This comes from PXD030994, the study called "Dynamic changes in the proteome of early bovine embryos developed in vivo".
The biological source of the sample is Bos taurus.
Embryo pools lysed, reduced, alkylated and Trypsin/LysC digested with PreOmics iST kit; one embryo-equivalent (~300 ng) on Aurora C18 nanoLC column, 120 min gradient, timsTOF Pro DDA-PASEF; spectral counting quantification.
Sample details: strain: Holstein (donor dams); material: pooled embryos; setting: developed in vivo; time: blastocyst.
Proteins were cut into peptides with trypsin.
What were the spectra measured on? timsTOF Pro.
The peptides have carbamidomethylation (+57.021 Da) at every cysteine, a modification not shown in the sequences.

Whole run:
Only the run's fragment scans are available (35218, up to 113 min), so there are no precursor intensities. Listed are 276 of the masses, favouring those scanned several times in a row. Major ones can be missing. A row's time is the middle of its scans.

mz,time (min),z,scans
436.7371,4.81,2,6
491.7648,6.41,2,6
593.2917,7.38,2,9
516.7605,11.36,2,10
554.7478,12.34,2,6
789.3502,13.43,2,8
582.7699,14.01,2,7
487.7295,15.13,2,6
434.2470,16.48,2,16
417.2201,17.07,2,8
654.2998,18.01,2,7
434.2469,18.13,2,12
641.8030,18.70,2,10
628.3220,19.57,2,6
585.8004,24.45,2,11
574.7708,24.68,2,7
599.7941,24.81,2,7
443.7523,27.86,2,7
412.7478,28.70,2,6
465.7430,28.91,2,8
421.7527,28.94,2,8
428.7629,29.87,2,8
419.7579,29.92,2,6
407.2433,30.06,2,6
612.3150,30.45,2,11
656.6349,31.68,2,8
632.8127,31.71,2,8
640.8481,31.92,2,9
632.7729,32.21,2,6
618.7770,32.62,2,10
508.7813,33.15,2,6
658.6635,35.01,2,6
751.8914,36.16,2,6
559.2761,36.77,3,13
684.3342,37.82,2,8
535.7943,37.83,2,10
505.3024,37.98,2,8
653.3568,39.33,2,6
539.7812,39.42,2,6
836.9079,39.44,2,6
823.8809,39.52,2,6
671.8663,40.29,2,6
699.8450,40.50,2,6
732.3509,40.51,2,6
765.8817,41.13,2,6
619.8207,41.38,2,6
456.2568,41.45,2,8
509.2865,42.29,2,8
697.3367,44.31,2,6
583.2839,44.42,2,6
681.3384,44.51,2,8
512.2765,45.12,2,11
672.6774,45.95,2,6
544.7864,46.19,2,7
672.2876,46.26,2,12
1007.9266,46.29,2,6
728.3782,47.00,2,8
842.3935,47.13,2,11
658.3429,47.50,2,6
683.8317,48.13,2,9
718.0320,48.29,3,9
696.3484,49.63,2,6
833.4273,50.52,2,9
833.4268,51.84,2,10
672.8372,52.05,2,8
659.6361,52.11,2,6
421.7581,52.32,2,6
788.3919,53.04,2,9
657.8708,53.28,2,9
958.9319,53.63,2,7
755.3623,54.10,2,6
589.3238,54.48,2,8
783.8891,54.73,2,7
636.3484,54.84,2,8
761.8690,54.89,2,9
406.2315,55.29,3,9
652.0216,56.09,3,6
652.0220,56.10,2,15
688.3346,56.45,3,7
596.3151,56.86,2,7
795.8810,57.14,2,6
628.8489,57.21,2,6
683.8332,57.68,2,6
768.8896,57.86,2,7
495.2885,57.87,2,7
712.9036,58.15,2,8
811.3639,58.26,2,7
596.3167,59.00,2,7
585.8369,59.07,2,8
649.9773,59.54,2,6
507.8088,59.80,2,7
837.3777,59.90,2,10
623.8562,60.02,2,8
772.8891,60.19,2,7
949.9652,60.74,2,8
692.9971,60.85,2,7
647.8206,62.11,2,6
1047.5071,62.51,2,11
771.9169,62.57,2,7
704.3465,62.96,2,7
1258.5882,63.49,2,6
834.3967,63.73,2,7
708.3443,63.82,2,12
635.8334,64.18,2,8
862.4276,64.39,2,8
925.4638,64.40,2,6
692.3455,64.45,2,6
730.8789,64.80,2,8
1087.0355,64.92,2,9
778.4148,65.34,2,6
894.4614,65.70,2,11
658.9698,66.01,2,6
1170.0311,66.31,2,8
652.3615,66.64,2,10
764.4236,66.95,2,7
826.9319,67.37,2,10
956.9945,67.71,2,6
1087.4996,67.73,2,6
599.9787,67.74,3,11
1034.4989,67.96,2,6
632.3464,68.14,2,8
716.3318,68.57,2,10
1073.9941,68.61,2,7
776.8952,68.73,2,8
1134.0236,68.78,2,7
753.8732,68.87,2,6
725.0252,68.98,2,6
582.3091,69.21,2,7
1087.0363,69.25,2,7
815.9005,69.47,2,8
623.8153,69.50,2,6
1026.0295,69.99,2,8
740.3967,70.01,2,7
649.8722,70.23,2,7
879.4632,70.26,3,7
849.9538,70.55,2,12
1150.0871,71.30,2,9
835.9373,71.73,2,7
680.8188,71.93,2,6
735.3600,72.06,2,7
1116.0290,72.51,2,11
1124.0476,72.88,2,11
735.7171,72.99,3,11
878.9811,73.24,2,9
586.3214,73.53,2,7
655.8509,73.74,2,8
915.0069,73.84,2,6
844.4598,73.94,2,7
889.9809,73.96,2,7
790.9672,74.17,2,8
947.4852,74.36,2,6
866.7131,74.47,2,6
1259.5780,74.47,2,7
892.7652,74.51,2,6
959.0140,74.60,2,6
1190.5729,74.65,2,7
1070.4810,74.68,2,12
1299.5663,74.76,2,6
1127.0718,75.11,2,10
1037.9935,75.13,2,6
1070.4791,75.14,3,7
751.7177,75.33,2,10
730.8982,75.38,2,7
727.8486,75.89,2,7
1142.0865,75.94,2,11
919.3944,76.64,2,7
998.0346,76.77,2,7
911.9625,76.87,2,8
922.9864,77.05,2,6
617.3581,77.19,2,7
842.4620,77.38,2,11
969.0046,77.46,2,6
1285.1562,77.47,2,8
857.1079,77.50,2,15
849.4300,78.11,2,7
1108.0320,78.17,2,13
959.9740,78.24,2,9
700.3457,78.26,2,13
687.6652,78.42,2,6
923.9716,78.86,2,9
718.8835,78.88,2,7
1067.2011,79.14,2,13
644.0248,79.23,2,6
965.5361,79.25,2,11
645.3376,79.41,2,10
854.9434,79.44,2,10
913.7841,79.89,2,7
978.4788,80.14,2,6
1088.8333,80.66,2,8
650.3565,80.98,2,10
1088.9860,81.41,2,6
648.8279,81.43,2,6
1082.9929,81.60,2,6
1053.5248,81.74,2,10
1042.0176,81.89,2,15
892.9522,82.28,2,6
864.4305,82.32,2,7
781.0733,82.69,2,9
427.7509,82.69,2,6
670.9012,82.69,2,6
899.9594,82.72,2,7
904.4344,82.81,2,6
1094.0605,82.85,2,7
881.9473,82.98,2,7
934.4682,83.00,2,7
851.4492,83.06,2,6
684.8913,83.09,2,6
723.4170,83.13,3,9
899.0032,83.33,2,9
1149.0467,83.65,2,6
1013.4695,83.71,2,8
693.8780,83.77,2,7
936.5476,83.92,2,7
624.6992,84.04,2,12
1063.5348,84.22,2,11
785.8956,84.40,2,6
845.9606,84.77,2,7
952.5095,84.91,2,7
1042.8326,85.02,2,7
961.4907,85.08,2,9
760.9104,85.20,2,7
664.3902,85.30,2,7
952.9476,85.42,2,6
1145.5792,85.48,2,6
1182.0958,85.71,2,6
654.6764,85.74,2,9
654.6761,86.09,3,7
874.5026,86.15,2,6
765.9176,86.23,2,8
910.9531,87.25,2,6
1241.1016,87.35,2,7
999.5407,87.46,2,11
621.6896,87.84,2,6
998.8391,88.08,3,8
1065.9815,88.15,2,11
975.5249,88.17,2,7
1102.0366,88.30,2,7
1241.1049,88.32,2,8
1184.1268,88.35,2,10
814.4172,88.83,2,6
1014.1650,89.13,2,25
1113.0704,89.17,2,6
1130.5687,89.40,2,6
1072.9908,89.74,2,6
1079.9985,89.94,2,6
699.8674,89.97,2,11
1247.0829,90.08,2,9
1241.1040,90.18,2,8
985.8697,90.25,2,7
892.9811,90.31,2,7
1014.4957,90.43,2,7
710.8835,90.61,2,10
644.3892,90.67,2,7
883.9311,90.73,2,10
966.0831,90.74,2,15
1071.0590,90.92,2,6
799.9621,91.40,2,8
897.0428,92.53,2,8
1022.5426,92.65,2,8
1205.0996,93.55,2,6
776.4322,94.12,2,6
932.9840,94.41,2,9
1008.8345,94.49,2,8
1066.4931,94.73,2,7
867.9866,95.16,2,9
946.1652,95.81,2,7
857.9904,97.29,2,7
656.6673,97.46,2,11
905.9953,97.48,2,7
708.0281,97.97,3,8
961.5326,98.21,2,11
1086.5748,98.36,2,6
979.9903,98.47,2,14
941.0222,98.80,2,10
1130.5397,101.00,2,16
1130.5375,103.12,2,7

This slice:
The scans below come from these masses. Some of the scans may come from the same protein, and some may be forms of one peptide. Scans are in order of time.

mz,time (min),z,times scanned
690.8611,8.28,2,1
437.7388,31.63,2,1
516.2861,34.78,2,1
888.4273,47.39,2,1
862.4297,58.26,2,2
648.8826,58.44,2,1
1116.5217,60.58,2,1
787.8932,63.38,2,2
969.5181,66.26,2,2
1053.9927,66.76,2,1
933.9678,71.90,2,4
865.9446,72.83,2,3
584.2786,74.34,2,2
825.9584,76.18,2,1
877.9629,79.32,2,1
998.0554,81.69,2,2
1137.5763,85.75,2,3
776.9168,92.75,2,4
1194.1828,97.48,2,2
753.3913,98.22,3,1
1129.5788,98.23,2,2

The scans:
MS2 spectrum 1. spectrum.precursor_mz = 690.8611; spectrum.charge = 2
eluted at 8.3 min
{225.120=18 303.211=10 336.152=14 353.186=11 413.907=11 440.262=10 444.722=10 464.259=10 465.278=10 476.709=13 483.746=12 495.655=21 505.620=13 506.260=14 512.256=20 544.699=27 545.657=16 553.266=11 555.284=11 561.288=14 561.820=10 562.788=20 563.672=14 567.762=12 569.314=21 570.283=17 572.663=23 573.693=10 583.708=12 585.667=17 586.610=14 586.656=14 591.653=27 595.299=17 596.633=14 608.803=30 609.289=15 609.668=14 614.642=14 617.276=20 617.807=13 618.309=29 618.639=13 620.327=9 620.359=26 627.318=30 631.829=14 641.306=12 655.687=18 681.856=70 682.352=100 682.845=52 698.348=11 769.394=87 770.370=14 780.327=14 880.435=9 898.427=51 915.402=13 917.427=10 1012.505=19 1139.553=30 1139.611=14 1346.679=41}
Plausible peptides: {"QLQLEAEEHRK": "near certain"}
Assigned peaks:
| m/z | ion |
|---|---|
| 225.120 | b2-NH3+ |
| 303.211 | y2+ |
| 353.186 | b3-NH3+ |
| 440.262 | y3+ |
| 465.278 | b4-H2O+ |
| 506.260 | y8++ |
| 561.288 | y9-H2O++ |
| 569.314 | y4+ |
| 570.283 | y9++ |
| 595.299 | b5-NH3+ |
| 608.803 | b10-H2O++ |
| 609.289 | b10-NH3++ |
| 617.807 | b10++ |
| 618.309 | y10-NH3++ |
| 681.856 | parent-H2O++ |
| 682.352 | parent-NH3++ |
| 698.348 | y5+ |
| 769.394 | y6+ |
| 880.435 | y7-H2O+ |
| 898.427 | y7+ |
| 1139.553 | y9+ |

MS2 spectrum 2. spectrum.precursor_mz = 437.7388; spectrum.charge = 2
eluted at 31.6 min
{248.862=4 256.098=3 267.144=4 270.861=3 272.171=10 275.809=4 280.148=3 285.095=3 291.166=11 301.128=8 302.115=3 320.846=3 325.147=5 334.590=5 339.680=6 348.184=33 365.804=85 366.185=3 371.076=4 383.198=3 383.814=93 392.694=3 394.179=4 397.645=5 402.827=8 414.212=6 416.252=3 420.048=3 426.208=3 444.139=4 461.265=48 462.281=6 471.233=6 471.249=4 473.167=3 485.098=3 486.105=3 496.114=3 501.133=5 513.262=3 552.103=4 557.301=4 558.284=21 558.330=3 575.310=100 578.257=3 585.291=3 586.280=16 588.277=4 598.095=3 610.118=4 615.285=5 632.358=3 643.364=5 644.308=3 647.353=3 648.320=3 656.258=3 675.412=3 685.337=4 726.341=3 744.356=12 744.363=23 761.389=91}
Plausible peptides: {"IWNLGGSK": "near certain"}
Assigned peaks:
| m/z | ion |
|---|---|
| 272.171 | a2+ |
| 291.166 | y3+ |
| 301.128 | int. WN |
| 348.184 | y4+ |
| 414.212 | b3+ |
| 461.265 | y5+ |
| 471.233 | int. WNLG |
| 557.301 | y6-H2O+ |
| 558.284 | y6-NH3+ |
| 575.310 | y6+ |
| 744.363 | y7-NH3+ |
| 761.389 | y7+ |

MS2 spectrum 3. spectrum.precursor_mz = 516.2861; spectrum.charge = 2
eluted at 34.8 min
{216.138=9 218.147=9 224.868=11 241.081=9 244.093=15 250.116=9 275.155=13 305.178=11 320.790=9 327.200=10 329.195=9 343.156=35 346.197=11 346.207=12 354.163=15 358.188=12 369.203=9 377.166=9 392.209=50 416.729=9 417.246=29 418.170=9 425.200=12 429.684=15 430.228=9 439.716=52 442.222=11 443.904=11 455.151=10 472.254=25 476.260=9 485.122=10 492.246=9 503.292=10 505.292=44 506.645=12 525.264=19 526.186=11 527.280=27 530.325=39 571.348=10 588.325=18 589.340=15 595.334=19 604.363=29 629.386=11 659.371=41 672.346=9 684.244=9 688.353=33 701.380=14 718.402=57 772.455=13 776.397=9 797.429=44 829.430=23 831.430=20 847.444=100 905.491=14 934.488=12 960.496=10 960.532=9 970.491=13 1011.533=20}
Plausible peptides: {"ALENVLSSKA": "near certain"}
Assigned peaks:
| m/z | ion |
|---|---|
| 218.147 | y2+ |
| 305.178 | y3+ |
| 327.200 | int. NVL |
| 343.156 | int. ENV |
| 392.209 | y4+ |
| 472.254 | y9-NH3++ |
| 505.292 | y5+ |
| 527.280 | b5+ |
| 604.363 | y6+ |
| 701.380 | y7-NH3+ |
| 718.402 | y7+ |
| 829.430 | y8-H2O+ |
| 847.444 | y8+ |
| 960.532 | y9+ |

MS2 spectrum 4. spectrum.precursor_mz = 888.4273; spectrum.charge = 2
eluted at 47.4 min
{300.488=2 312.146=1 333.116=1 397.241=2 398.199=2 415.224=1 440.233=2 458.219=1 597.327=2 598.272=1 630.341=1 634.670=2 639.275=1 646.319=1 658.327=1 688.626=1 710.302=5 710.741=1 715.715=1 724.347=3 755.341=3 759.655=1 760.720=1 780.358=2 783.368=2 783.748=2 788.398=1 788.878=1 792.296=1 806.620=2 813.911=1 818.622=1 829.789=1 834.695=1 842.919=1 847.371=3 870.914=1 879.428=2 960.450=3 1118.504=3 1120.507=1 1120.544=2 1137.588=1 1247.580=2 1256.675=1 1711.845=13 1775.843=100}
Plausible peptides: {"SLQSLEASLHAM(ox)ESTR": "very likely"}
Assigned peaks:
| m/z | ion |
|---|---|
| 398.199 | b4-H2O+ |
| 639.275 | y5+ |
| 646.319 | y6-CH4SO+ |
| 710.302 | y6+ |
| 724.347 | y13++ |
| 783.368 | y7-CH4SO+ |
| 847.371 | y7+ |
| 879.428 | parent-H2O++ |
| 960.450 | y8+ |
| 1118.504 | y10+ |
| 1120.544 | b11-NH3+ |
| 1137.588 | b11+ |
| 1247.580 | y11+ |

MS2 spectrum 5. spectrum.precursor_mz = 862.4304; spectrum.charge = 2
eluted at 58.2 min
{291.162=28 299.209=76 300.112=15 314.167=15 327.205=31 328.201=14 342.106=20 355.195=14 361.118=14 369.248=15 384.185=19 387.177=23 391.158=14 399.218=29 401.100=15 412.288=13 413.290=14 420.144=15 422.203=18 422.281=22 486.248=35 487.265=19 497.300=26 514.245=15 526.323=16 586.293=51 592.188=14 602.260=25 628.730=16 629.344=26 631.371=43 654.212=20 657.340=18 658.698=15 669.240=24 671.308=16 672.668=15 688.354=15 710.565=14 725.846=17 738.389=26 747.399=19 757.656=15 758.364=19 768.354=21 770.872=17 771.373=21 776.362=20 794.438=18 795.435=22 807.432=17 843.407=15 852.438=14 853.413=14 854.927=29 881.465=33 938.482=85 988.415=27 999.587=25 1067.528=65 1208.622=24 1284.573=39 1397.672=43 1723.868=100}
Plausible peptides: {"LAAALGCEGSYLQVGSK": "near certain"}
Assigned peaks:
| m/z | ion |
|---|---|
| 291.162 | y3+ |
| 327.205 | b4+ |
| 422.281 | b5-H2O+ |
| 497.300 | b6+ |
| 631.371 | y6+ |
| 657.340 | b7+ |
| 725.846 | y14-H2O++ |
| 768.354 | b8-H2O+ |
| 794.438 | y7+ |
| 843.407 | b9+ |
| 853.413 | parent-H2O++ |
| 881.465 | y8+ |
| 938.482 | y9+ |
| 1067.528 | y10+ |
| 1284.573 | y12+ |
| 1397.672 | y13+ |

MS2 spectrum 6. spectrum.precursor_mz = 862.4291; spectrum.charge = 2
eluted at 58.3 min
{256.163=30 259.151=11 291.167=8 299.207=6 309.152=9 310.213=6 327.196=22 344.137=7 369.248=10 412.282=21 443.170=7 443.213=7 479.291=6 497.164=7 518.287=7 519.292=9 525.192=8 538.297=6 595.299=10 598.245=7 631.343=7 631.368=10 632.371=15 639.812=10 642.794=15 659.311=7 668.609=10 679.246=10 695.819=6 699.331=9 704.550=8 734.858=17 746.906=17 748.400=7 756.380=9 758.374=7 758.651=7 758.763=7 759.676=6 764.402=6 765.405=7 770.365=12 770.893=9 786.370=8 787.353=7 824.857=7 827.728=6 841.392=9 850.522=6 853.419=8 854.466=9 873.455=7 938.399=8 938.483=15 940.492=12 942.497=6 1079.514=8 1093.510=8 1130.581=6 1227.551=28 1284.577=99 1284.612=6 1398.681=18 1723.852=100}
The same precursor as scan 5 and at about the same time. The peaks in common include that scan's b4+, y3+, y6+, y9+ and y12+.
Plausible peptides: {"LAAALGCEGSYLQVGSK": "near certain"}
Assigned peaks:
| m/z | ion |
|---|---|
| 256.163 | b3+ |
| 291.167 | y3+ |
| 327.196 | b4+ |
| 479.291 | b6-H2O+ |
| 518.287 | y5+ |
| 631.368 | y6+ |
| 642.794 | y12++ |
| 699.331 | y13++ |
| 734.858 | y14++ |
| 758.374 | a8+ |
| 770.365 | y15++ |
| 786.370 | b8+ |
| 853.419 | parent-H2O++ |
| 938.483 | y9+ |
| 1227.551 | y11+ |
| 1284.577 | y12+ |
| 1723.852 | parent+ |

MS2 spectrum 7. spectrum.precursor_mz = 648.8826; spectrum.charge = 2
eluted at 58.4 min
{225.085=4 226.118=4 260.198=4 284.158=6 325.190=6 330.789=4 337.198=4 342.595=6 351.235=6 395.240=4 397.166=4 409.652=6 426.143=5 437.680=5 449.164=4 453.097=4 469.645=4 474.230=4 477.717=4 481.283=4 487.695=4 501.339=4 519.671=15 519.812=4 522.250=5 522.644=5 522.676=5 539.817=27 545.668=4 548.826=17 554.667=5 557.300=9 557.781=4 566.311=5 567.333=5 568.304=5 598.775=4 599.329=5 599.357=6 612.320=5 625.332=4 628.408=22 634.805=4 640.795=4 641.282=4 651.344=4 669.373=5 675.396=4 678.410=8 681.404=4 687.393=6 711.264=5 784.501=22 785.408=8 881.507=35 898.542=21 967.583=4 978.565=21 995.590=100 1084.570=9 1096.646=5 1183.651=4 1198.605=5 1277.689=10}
Plausible peptides: {"LSTPNGVQVILR": "very likely"}
Assigned peaks:
| m/z | ion |
|---|---|
| 284.158 | b3-H2O+ |
| 539.817 | y10-H2O++ |
| 548.826 | y10++ |
| 628.408 | y5+ |
| 651.344 | b7-H2O+ |
| 784.501 | y7+ |
| 881.507 | y8-NH3+ |
| 898.542 | y8+ |
| 978.565 | y9-NH3+ |
| 995.590 | y9+ |
| 1096.646 | y10+ |

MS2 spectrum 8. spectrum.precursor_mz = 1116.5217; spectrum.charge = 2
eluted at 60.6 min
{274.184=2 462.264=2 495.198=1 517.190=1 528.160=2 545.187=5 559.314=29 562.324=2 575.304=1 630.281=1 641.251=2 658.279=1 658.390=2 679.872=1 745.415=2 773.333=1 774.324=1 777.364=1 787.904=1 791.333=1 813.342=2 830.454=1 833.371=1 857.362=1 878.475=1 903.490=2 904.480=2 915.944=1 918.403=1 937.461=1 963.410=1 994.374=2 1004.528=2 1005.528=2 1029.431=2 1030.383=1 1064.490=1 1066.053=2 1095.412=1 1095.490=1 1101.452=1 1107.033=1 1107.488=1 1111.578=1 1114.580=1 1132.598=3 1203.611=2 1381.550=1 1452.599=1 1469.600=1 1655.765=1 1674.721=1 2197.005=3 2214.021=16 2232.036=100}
Plausible peptides: {"QDDWLDQQAQTSASVPTSVR": "near certain"}
Assigned peaks:
| m/z | ion |
|---|---|
| 274.184 | y2+ |
| 462.264 | y4+ |
| 528.160 | b4-NH3+ |
| 545.187 | b4+ |
| 559.314 | y5+ |
| 630.281 | a5+ |
| 641.251 | b5-NH3+ |
| 658.279 | b5+ |
| 658.390 | y6+ |
| 745.415 | y7+ |
| 787.904 | y15++ |
| 903.490 | y9+ |
| 937.461 | y17++ |
| 1004.528 | y10+ |
| 1005.528 | y10+ iso1 |
| 1029.431 | b8+ |
| 1114.580 | y11-H2O+ |
| 1132.598 | y11+ |
| 1203.611 | y12+ |
| 1469.600 | b13-H2O+ |
| 2232.036 | parent+ |

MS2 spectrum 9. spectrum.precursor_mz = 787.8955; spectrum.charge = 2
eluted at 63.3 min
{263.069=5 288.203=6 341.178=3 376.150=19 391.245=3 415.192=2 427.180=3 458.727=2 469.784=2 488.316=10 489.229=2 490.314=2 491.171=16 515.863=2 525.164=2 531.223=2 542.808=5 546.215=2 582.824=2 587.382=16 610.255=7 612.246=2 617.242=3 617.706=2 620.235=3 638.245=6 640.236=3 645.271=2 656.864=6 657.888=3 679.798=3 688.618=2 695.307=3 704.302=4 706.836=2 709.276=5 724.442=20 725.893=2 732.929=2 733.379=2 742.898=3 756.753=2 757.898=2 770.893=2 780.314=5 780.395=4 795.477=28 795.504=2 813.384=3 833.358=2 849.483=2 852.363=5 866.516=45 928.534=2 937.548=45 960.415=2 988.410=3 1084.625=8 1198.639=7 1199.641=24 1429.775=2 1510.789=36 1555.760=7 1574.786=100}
Plausible peptides: {"M(ox)DLDFAAAHVTVLR": "near certain"}
Assigned peaks:
| m/z | ion |
|---|---|
| 263.069 | b2+ |
| 288.203 | y2+ |
| 376.150 | b3+ |
| 427.180 | b4-CH4SO+ |
| 488.316 | y4+ |
| 491.171 | b4+ |
| 542.808 | y10++ |
| 587.382 | y5+ |
| 620.235 | b5-H2O+ |
| 638.245 | b5+ |
| 656.864 | y12++ |
| 709.276 | b6+ |
| 724.442 | y6+ |
| 780.314 | b7+ |
| 795.477 | y7+ |
| 833.358 | b8-H2O+ |
| 849.483 | y8-NH3+ |
| 866.516 | y8+ |
| 937.548 | y9+ |
| 960.415 | a9+ |
| 988.410 | b9+ |
| 1084.625 | y10+ |
| 1199.641 | y11+ |
| 1574.786 | parent+ |

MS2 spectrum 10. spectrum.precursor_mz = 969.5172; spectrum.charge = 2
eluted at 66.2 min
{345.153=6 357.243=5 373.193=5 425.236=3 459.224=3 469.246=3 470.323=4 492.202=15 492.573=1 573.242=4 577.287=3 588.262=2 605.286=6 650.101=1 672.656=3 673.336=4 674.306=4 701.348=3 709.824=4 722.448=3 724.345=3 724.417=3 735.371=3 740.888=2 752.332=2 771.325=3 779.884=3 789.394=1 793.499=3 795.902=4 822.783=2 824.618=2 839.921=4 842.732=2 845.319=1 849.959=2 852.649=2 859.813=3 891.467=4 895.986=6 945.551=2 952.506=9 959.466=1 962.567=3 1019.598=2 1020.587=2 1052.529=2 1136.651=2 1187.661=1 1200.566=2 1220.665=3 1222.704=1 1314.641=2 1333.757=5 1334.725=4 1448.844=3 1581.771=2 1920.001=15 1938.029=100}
Plausible peptides: {"FSQELLSNGQLNHLPLK": "near certain"}
Assigned peaks:
| m/z | ion |
|---|---|
| 345.153 | b3-H2O+ |
| 357.243 | y3+ |
| 470.323 | y4+ |
| 492.202 | b4+ |
| 588.262 | b5-NH3+ |
| 605.286 | b5+ |
| 701.348 | b6-NH3+ |
| 839.921 | b15++ |
| 895.986 | y16++ |
| 945.551 | y8-NH3+ |
| 962.567 | y8+ |
| 1019.598 | y9+ |
| 1200.566 | b11-NH3+ |
| 1220.665 | y11+ |
| 1314.641 | b12-NH3+ |
| 1333.757 | y12+ |
| 1581.771 | b14+ |
| 1938.029 | parent+ |

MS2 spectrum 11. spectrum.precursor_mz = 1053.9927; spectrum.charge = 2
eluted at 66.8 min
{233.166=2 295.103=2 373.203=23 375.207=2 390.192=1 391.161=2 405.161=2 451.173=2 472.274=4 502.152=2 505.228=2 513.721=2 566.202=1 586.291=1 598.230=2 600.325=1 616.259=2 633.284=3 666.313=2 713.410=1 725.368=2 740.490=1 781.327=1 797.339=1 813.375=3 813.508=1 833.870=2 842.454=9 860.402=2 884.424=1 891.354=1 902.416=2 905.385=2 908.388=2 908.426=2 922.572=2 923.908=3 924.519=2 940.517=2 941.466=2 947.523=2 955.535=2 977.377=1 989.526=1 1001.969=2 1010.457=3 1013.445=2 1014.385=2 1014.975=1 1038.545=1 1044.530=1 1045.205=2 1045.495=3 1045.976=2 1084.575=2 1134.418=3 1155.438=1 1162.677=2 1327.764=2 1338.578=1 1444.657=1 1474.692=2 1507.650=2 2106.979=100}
Plausible peptides: {"FLEDQM(ox)QDEIEIQVPEK": "near certain"}
Assigned peaks:
| m/z | ion |
|---|---|
| 233.166 | a2+ |
| 373.203 | y3+ |
| 390.192 | b3+ |
| 472.274 | y4+ |
| 505.228 | b4+ |
| 600.325 | y5+ |
| 616.259 | b5-NH3+ |
| 633.284 | b5+ |
| 713.410 | y6+ |
| 842.454 | y7+ |
| 891.354 | b7-NH3+ |
| 908.388 | b7+ |
| 923.908 | y15++ |
| 955.535 | y8+ |
| 1045.495 | parent-NH3++ |
| 1084.575 | y9+ |
| 1134.418 | b9-H2O+ |
| 1474.692 | y12+ |
| 1507.650 | b12+ |
| 2106.979 | parent+ |

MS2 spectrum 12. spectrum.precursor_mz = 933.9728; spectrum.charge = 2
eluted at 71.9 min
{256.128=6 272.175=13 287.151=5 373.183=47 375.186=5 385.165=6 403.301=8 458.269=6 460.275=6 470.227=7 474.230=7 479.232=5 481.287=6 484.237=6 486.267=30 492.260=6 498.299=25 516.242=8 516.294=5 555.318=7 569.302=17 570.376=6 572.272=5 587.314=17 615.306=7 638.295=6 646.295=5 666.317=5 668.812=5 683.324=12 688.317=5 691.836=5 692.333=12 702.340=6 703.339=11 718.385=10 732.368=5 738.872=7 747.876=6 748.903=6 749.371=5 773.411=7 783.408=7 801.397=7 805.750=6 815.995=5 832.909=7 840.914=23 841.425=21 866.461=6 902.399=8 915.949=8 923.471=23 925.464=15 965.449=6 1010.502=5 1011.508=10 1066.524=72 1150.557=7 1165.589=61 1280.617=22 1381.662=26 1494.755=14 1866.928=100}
Plausible peptides: {"SVWITDVGSGFYGHTIK": "near certain"}
Assigned peaks:
| m/z | ion |
|---|---|
| 373.183 | b3+ |
| 458.269 | a4+ |
| 486.267 | b4+ |
| 498.299 | y4+ |
| 516.242 | int. WITD |
| 555.318 | y5+ |
| 569.302 | b5-H2O+ |
| 587.314 | b5+ |
| 702.340 | b6+ |
| 718.385 | y6+ |
| 738.872 | y14-H2O++ |
| 747.876 | y14++ |
| 840.914 | y15++ |
| 1066.524 | y10+ |
| 1165.589 | y11+ |
| 1280.617 | y12+ |
| 1381.662 | y13+ |
| 1494.755 | y14+ |
| 1866.928 | parent+ |

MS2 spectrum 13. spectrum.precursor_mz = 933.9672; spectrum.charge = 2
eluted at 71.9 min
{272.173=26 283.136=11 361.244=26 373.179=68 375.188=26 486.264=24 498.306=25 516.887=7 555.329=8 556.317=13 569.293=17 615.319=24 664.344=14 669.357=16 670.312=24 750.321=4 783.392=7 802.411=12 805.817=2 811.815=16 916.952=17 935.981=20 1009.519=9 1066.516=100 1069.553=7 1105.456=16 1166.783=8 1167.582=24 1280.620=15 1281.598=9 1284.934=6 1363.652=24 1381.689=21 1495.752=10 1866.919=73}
Same precursor as scan 12 and at about the same time. Shared peaks include scan 12's b4+, y4+, y5+, y10+, y12+ and y13+.
Plausible peptides: {"SVWITDVGSGFYGHTIK": "very likely"}
Assigned peaks:
| m/z | ion |
|---|---|
| 361.244 | y3+ |
| 486.264 | b4+ |
| 498.306 | y4+ |
| 555.329 | y5+ |
| 783.392 | b7-H2O+ |
| 1009.519 | y9+ |
| 1066.516 | y10+ |
| 1280.620 | y12+ |
| 1363.652 | y13-H2O+ |
| 1381.689 | y13+ |

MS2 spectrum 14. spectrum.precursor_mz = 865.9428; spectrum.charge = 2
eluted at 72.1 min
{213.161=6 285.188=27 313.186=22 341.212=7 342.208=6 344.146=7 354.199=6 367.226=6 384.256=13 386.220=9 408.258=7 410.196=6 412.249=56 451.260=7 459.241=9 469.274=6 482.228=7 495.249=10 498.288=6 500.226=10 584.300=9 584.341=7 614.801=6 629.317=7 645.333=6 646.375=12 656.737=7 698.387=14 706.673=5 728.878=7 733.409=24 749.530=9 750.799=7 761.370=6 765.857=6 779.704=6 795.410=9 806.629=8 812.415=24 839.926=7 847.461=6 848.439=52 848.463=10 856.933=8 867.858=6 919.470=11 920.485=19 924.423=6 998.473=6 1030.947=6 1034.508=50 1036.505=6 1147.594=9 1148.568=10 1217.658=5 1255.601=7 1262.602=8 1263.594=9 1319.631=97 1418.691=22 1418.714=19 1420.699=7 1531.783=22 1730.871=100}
Plausible peptides: {"AAGLVGDLDADSGLTLSR": "near certain"}
Assigned peaks:
| m/z | ion |
|---|---|
| 285.188 | a4+ |
| 313.186 | b4+ |
| 344.146 | int. DLD |
| 384.256 | a5+ |
| 412.249 | b5+ |
| 451.260 | b6-H2O+ |
| 469.274 | b6+ |
| 584.300 | b7+ |
| 646.375 | y6+ |
| 733.409 | y7+ |
| 812.415 | b9+ |
| 848.439 | y8+ |
| 856.933 | parent-H2O++ |
| 919.470 | y9+ |
| 998.473 | b11+ |
| 1034.508 | y10+ |
| 1147.594 | y11+ |
| 1255.601 | b14+ |
| 1262.602 | y12+ |
| 1319.631 | y13+ |
| 1418.714 | y14+ |
| 1531.783 | y15+ |
| 1730.871 | parent+ |

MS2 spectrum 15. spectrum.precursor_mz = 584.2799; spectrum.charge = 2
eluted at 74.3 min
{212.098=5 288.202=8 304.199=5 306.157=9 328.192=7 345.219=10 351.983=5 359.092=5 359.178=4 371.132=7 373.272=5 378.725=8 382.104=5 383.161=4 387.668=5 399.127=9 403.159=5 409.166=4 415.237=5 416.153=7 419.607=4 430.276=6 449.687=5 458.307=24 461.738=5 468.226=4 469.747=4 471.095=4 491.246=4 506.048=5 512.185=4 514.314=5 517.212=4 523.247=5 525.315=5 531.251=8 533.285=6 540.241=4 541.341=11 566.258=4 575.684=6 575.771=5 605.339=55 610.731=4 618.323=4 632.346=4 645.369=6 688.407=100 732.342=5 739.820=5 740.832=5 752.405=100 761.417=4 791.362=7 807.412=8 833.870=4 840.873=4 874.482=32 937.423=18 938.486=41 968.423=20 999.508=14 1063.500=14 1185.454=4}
Plausible peptides: {"NDWFM(ox)LGLR": "near certain"}
Assigned peaks:
| m/z | ion |
|---|---|
| 288.202 | y2+ |
| 328.192 | y3-NH3+ |
| 345.219 | y3+ |
| 399.127 | b3-NH3+ |
| 416.153 | b3+ |
| 458.307 | y4+ |
| 469.747 | y7++ |
| 541.341 | y5-CH4SO+ |
| 575.771 | parent-NH3++ |
| 605.339 | y5+ |
| 688.407 | y6-CH4SO+ |
| 752.405 | y6+ |
| 874.482 | y7-CH4SO+ |
| 938.486 | y7+ |

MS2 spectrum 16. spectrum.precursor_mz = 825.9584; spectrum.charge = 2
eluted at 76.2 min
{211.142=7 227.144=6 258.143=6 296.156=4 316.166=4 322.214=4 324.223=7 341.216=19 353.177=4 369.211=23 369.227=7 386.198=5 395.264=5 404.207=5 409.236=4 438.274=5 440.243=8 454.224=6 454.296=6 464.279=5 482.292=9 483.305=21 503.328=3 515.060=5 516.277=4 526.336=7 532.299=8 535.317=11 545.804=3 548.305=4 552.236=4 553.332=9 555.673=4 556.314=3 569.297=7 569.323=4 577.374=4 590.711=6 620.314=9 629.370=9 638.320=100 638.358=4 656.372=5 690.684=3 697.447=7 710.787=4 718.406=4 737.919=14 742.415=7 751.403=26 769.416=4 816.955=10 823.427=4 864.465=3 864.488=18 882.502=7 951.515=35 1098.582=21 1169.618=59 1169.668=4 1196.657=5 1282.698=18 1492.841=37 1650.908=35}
Plausible peptides: {"GTPLIAFSLLPHEQK": "near certain"}
Assigned peaks:
| m/z | ion |
|---|---|
| 211.142 | int. PL |
| 258.143 | y2-NH3+ |
| 324.223 | int. PLI |
| 341.216 | a4+ |
| 369.211 | b4+ |
| 386.198 | y3-H2O+ |
| 395.264 | int. PLIA |
| 404.207 | y3+ |
| 454.296 | a5+ |
| 464.279 | b5-H2O+ |
| 482.292 | b5+ |
| 535.317 | b6-H2O+ |
| 553.332 | b6+ |
| 620.314 | y5-H2O+ |
| 638.320 | y5+ |
| 737.919 | y13-H2O++ |
| 751.403 | y6+ |
| 769.416 | b8-H2O+ |
| 816.955 | parent-H2O++ |
| 864.488 | y7+ |
| 882.502 | b9-H2O+ |
| 951.515 | y8+ |
| 1098.582 | y9+ |
| 1169.618 | y10+ |
| 1282.698 | y11+ |
| 1492.841 | y13+ |
| 1650.908 | parent+ |

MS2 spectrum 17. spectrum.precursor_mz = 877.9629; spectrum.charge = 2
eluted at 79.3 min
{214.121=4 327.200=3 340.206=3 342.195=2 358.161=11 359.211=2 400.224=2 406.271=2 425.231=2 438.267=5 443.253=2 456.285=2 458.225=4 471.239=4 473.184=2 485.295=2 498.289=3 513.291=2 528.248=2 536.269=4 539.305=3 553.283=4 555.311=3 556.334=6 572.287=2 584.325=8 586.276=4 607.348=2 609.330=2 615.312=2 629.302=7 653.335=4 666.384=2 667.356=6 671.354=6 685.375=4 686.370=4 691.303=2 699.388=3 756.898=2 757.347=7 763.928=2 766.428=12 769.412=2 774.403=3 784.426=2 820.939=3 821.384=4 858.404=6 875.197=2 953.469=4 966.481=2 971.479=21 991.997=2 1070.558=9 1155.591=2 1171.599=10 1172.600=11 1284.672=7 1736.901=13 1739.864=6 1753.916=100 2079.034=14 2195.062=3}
Plausible peptides: {"LEDLLTVLTQTESHR": "near certain"}
Assigned peaks:
| m/z | ion |
|---|---|
| 358.161 | b3+ |
| 471.239 | b4+ |
| 528.248 | y4+ |
| 556.334 | a5+ |
| 584.325 | b5+ |
| 629.302 | y5+ |
| 667.356 | b6-H2O+ |
| 685.375 | b6+ |
| 699.388 | y12++ |
| 756.898 | y13++ |
| 757.347 | y6+ |
| 766.428 | b7-H2O+ |
| 784.426 | b7+ |
| 858.404 | y7+ |
| 953.469 | y8-H2O+ |
| 971.479 | y8+ |
| 1070.558 | y9+ |
| 1171.599 | y10+ |
| 1172.600 | y10+ iso1 |
| 1284.672 | y11+ |

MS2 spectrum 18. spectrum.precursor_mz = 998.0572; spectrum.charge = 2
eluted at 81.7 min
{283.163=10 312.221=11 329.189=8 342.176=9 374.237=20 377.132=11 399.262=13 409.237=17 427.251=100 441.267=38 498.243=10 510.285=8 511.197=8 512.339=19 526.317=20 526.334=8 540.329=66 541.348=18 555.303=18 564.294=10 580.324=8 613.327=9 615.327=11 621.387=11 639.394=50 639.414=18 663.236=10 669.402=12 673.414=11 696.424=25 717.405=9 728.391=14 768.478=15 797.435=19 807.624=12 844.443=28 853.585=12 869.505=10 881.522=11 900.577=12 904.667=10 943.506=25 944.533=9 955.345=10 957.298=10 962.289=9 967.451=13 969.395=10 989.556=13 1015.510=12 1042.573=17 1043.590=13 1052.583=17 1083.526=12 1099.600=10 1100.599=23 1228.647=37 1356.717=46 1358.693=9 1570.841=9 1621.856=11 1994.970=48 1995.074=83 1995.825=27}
Plausible peptides: {"VDLVIVGAEGVVENGGIINK": "near certain"}
Assigned peaks:
| m/z | ion |
|---|---|
| 342.176 | int. NGGI |
| 374.237 | y3+ |
| 409.237 | b4-H2O+ |
| 427.251 | b4+ |
| 441.267 | int. DLVI |
| 512.339 | a5+ |
| 540.329 | b5+ |
| 621.387 | b6-H2O+ |
| 639.414 | b6+ |
| 696.424 | b7+ |
| 728.391 | y15++ |
| 844.443 | y8+ |
| 943.506 | y9+ |
| 989.556 | parent-NH3++ |
| 1042.573 | y10+ |
| 1052.583 | b11+ |
| 1099.600 | y11+ |
| 1228.647 | y12+ |
| 1356.717 | y14+ |
| 1621.856 | b17+ |

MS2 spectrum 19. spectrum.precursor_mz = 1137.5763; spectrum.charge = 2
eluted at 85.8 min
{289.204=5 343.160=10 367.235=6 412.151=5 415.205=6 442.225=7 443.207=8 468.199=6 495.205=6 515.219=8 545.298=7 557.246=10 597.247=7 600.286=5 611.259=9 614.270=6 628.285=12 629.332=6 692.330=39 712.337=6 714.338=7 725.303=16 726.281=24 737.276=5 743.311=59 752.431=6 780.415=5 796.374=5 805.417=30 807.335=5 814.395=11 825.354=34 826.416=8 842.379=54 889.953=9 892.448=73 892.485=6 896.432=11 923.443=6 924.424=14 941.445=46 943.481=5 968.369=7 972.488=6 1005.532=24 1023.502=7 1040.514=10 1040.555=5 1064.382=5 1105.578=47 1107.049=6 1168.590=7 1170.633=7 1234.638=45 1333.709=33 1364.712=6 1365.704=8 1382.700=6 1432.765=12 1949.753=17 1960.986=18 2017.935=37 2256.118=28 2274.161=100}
Plausible peptides: {"DVVENGEVVVQTLSLM(ox)EQLR": "near certain"}
Assigned peaks:
| m/z | ion |
|---|---|
| 343.160 | int. VEN |
| 442.225 | int. VVEN |
| 443.207 | b4+ |
| 545.298 | y4+ |
| 557.246 | b5+ |
| 597.247 | b6-NH3+ |
| 614.270 | b6+ |
| 692.330 | y5+ |
| 725.303 | b7-H2O+ |
| 726.281 | b7-NH3+ |
| 743.311 | b7+ |
| 805.417 | y6+ |
| 825.354 | b8-NH3+ |
| 842.379 | b8+ |
| 892.448 | y7+ |
| 923.443 | b9-H2O+ |
| 924.424 | b9-NH3+ |
| 941.445 | b9+ |
| 972.488 | y17-NH3++ |
| 1005.532 | y8+ |
| 1023.502 | b10-NH3+ |
| 1040.514 | b10+ |
| 1105.578 | parent-CH4SO++ |
| 1170.633 | y10-CH4SO+ |
| 1234.638 | y10+ |
| 1333.709 | y11+ |
| 1382.700 | b13+ |
| 1432.765 | y12+ |
| 1960.986 | y17+ |

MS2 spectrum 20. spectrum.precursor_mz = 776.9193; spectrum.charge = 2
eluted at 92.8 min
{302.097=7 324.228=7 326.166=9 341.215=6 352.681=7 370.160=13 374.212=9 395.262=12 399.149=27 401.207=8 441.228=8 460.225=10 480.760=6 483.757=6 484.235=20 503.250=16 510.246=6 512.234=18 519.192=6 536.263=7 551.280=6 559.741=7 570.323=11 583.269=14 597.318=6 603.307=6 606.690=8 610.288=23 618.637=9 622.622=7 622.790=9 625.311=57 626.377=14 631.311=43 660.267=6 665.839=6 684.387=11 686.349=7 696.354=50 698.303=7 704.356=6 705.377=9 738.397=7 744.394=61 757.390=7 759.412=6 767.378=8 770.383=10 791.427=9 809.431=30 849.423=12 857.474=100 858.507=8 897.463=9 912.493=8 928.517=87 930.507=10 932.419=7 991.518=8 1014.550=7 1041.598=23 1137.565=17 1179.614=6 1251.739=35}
Plausible peptides: {"ADDPLLALLQEAQR": "near certain"}
Assigned peaks:
| m/z | ion |
|---|---|
| 302.097 | b3+ |
| 324.228 | int. PLL |
| 374.212 | y3+ |
| 395.262 | int. PLLA |
| 399.149 | b4+ |
| 484.235 | a5+ |
| 503.250 | y4+ |
| 512.234 | b5+ |
| 597.318 | a6+ |
| 625.311 | b6+ |
| 626.377 | y11++ |
| 631.311 | y5+ |
| 696.354 | b7+ |
| 744.394 | y6+ |
| 791.427 | b8-H2O+ |
| 809.431 | b8+ |
| 857.474 | y7+ |
| 928.517 | y8+ |
| 1041.598 | y9+ |
| 1179.614 | b11+ |
| 1251.739 | y11+ |

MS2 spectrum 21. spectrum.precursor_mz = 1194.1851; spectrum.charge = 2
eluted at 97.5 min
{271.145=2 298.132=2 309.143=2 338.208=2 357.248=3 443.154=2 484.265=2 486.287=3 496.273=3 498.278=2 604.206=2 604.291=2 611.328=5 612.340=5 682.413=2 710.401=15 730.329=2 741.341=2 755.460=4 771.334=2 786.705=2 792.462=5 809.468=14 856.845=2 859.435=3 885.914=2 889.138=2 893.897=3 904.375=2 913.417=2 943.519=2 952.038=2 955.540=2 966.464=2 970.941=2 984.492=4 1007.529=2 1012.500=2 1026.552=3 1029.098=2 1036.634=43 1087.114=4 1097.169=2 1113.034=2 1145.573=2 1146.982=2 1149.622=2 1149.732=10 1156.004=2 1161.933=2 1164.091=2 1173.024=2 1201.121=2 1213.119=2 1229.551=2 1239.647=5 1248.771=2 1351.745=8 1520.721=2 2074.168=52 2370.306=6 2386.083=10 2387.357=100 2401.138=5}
Plausible peptides: {"TLVPAEVVSENVIPALGLVEPIK": "near certain"}
Assigned peaks:
| m/z | ion |
|---|---|
| 357.248 | y3+ |
| 486.287 | y4+ |
| 496.273 | int. PAEVV |
| 611.328 | b6+ |
| 710.401 | b7+ |
| 755.460 | y7+ |
| 809.468 | b8+ |
| 1007.529 | b10-H2O+ |
| 1036.634 | y10+ |
| 1087.114 | y21++ |
| 1149.732 | y11+ |
| 1248.771 | y12+ |
| 1351.745 | b13+ |
| 2074.168 | y20+ |
| 2387.357 | parent+ |

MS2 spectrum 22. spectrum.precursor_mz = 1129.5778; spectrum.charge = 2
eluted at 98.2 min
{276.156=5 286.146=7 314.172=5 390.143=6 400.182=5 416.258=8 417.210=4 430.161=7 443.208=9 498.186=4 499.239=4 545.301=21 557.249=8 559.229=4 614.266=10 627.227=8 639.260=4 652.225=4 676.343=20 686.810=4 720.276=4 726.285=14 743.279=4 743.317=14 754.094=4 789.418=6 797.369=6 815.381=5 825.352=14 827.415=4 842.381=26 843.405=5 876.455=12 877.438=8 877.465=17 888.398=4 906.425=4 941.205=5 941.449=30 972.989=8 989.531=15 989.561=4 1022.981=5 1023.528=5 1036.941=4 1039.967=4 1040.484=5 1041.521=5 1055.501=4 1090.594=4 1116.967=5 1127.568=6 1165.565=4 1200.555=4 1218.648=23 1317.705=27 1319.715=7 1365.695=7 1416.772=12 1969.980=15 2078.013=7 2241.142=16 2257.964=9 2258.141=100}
Against scan 19, the neutral mass is about 16.00 Da lighter. The peaks in common include scan 19's b4+, b5+, b6+, b7+, b8+, b9+ and y4+. Shifted by that mass: scan 19's y5+ to 676.343, y6+ to 789.418, y7+ to 876.455, y8+ to 989.531, y10+ to 1218.648.
Plausible peptides: {"DVVENGEVVVQTLSLMEQLR": "near certain"}
Assigned peaks:
| m/z | ion |
|---|---|
| 314.172 | b3+ |
| 400.182 | int. VENG |
| 416.258 | y3+ |
| 443.208 | b4+ |
| 545.301 | y4+ |
| 557.249 | b5+ |
| 614.266 | b6+ |
| 676.343 | y5+ |
| 726.285 | b7-NH3+ |
| 743.317 | b7+ |
| 789.418 | y6+ |
| 825.352 | b8-NH3+ |
| 842.381 | b8+ |
| 876.455 | y7+ |
| 941.449 | b9+ |
| 972.989 | y17++ |
| 989.531 | y8+ |
| 1090.594 | y9+ |
| 1218.648 | y10+ |
| 1317.705 | y11+ |
| 1365.695 | b13-NH3+ |
| 1416.772 | y12+ |
| 2258.141 | parent+ |

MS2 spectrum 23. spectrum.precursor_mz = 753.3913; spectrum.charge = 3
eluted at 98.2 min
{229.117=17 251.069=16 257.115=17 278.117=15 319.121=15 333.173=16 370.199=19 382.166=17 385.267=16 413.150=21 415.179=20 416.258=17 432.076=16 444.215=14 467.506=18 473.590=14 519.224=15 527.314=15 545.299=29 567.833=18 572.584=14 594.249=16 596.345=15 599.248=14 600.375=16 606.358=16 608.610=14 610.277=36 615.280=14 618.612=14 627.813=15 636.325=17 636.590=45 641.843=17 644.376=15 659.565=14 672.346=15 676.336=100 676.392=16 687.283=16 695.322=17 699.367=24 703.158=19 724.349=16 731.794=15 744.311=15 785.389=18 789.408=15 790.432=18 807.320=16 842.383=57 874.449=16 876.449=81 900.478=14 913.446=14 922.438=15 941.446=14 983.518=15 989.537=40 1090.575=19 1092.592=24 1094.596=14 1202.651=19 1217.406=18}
The same neutral mass as scan 22, at another charge and at about the same time. The peaks in common include that scan's b9+, y3+, y4+, y5+, y6+, y7+, y8+ and y9+.
Plausible peptides: {"DVVENGEVVVQTLSLMEQLR": "very likely"}
Assigned peaks:
| m/z | ion |
|---|---|
| 416.258 | y3+ |
| 545.299 | y4+ |
| 676.336 | y5+ |
| 789.408 | y6+ |
| 842.383 | b8+ |
| 876.449 | y7+ |
| 941.446 | b9+ |
| 989.537 | y8+ |
| 1090.575 | y9+ |

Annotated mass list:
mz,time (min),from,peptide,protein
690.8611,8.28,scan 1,QLQLEAEEHRK,LRRC47
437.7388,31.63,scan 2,IWNLGGSK,GPR89A
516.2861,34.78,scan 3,ALENVLSSKA,NDUFA2
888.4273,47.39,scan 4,SLQSLEASLHAM(ox)ESTR,SMC3
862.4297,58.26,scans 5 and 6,LAAALGCEGSYLQVGSK,GPR89A
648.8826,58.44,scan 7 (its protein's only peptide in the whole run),LSTPNGVQVILR,MRPL34 (rests on one peptide)
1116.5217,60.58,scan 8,QDDWLDQQAQTSASVPTSVR,SHBG
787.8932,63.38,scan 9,M(ox)DLDFAAAHVTVLR,LRRC47
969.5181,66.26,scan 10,FSQELLSNGQLNHLPLK,UBTF
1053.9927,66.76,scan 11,FLEDQM(ox)QDEIEIQVPEK,ATP6V0A4
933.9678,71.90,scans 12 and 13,SVWITDVGSGFYGHTIK,NHLRC3
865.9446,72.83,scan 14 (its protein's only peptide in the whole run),AAGLVGDLDADSGLTLSR,TARS2 (rests on one peptide)
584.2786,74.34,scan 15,NDWFM(ox)LGLR,SHBG
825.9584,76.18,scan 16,GTPLIAFSLLPHEQK,TSR1
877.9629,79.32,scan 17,LEDLLTVLTQTESHR,ATP6V0A4
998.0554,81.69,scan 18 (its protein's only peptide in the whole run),VDLVIVGAEGVVENGGIINK,EIF2B1 (rests on one peptide)
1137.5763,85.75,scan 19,DVVENGEVVVQTLSLM(ox)EQLR,QARS1
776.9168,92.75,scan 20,ADDPLLALLQEAQR,DCPS
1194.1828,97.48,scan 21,TLVPAEVVSENVIPALGLVEPIK,PSAP
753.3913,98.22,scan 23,DVVENGEVVVQTLSLMEQLR,QARS1
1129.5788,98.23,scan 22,DVVENGEVVVQTLSLMEQLR,QARS1

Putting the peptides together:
- Scans 1 and 9: 2 peptides of Leucine rich repeat containing 47 (LRRC47, A0AAA9TA93). These scans cover residues 485-495 and 640-653 of its 653 residues.
- Scans 2, 5 and 6: 2 peptides of G protein-coupled receptor 89A (GPR89A, A0A3Q1N625). These scans cover residues 724-731 and 740-756 of its 1048 residues.
- Scans 8 and 15: 2 peptides of Sex hormone-binding globulin (SHBG, F6PWN7). These scans cover residues 116-124 and 219-238 of its 425 residues.
- Scans 11 and 17: 2 peptides of V-type proton ATPase subunit a (ATP6V0A4, E1BGJ7). These scans cover residues 67-83 and 267-281 of its 834 residues.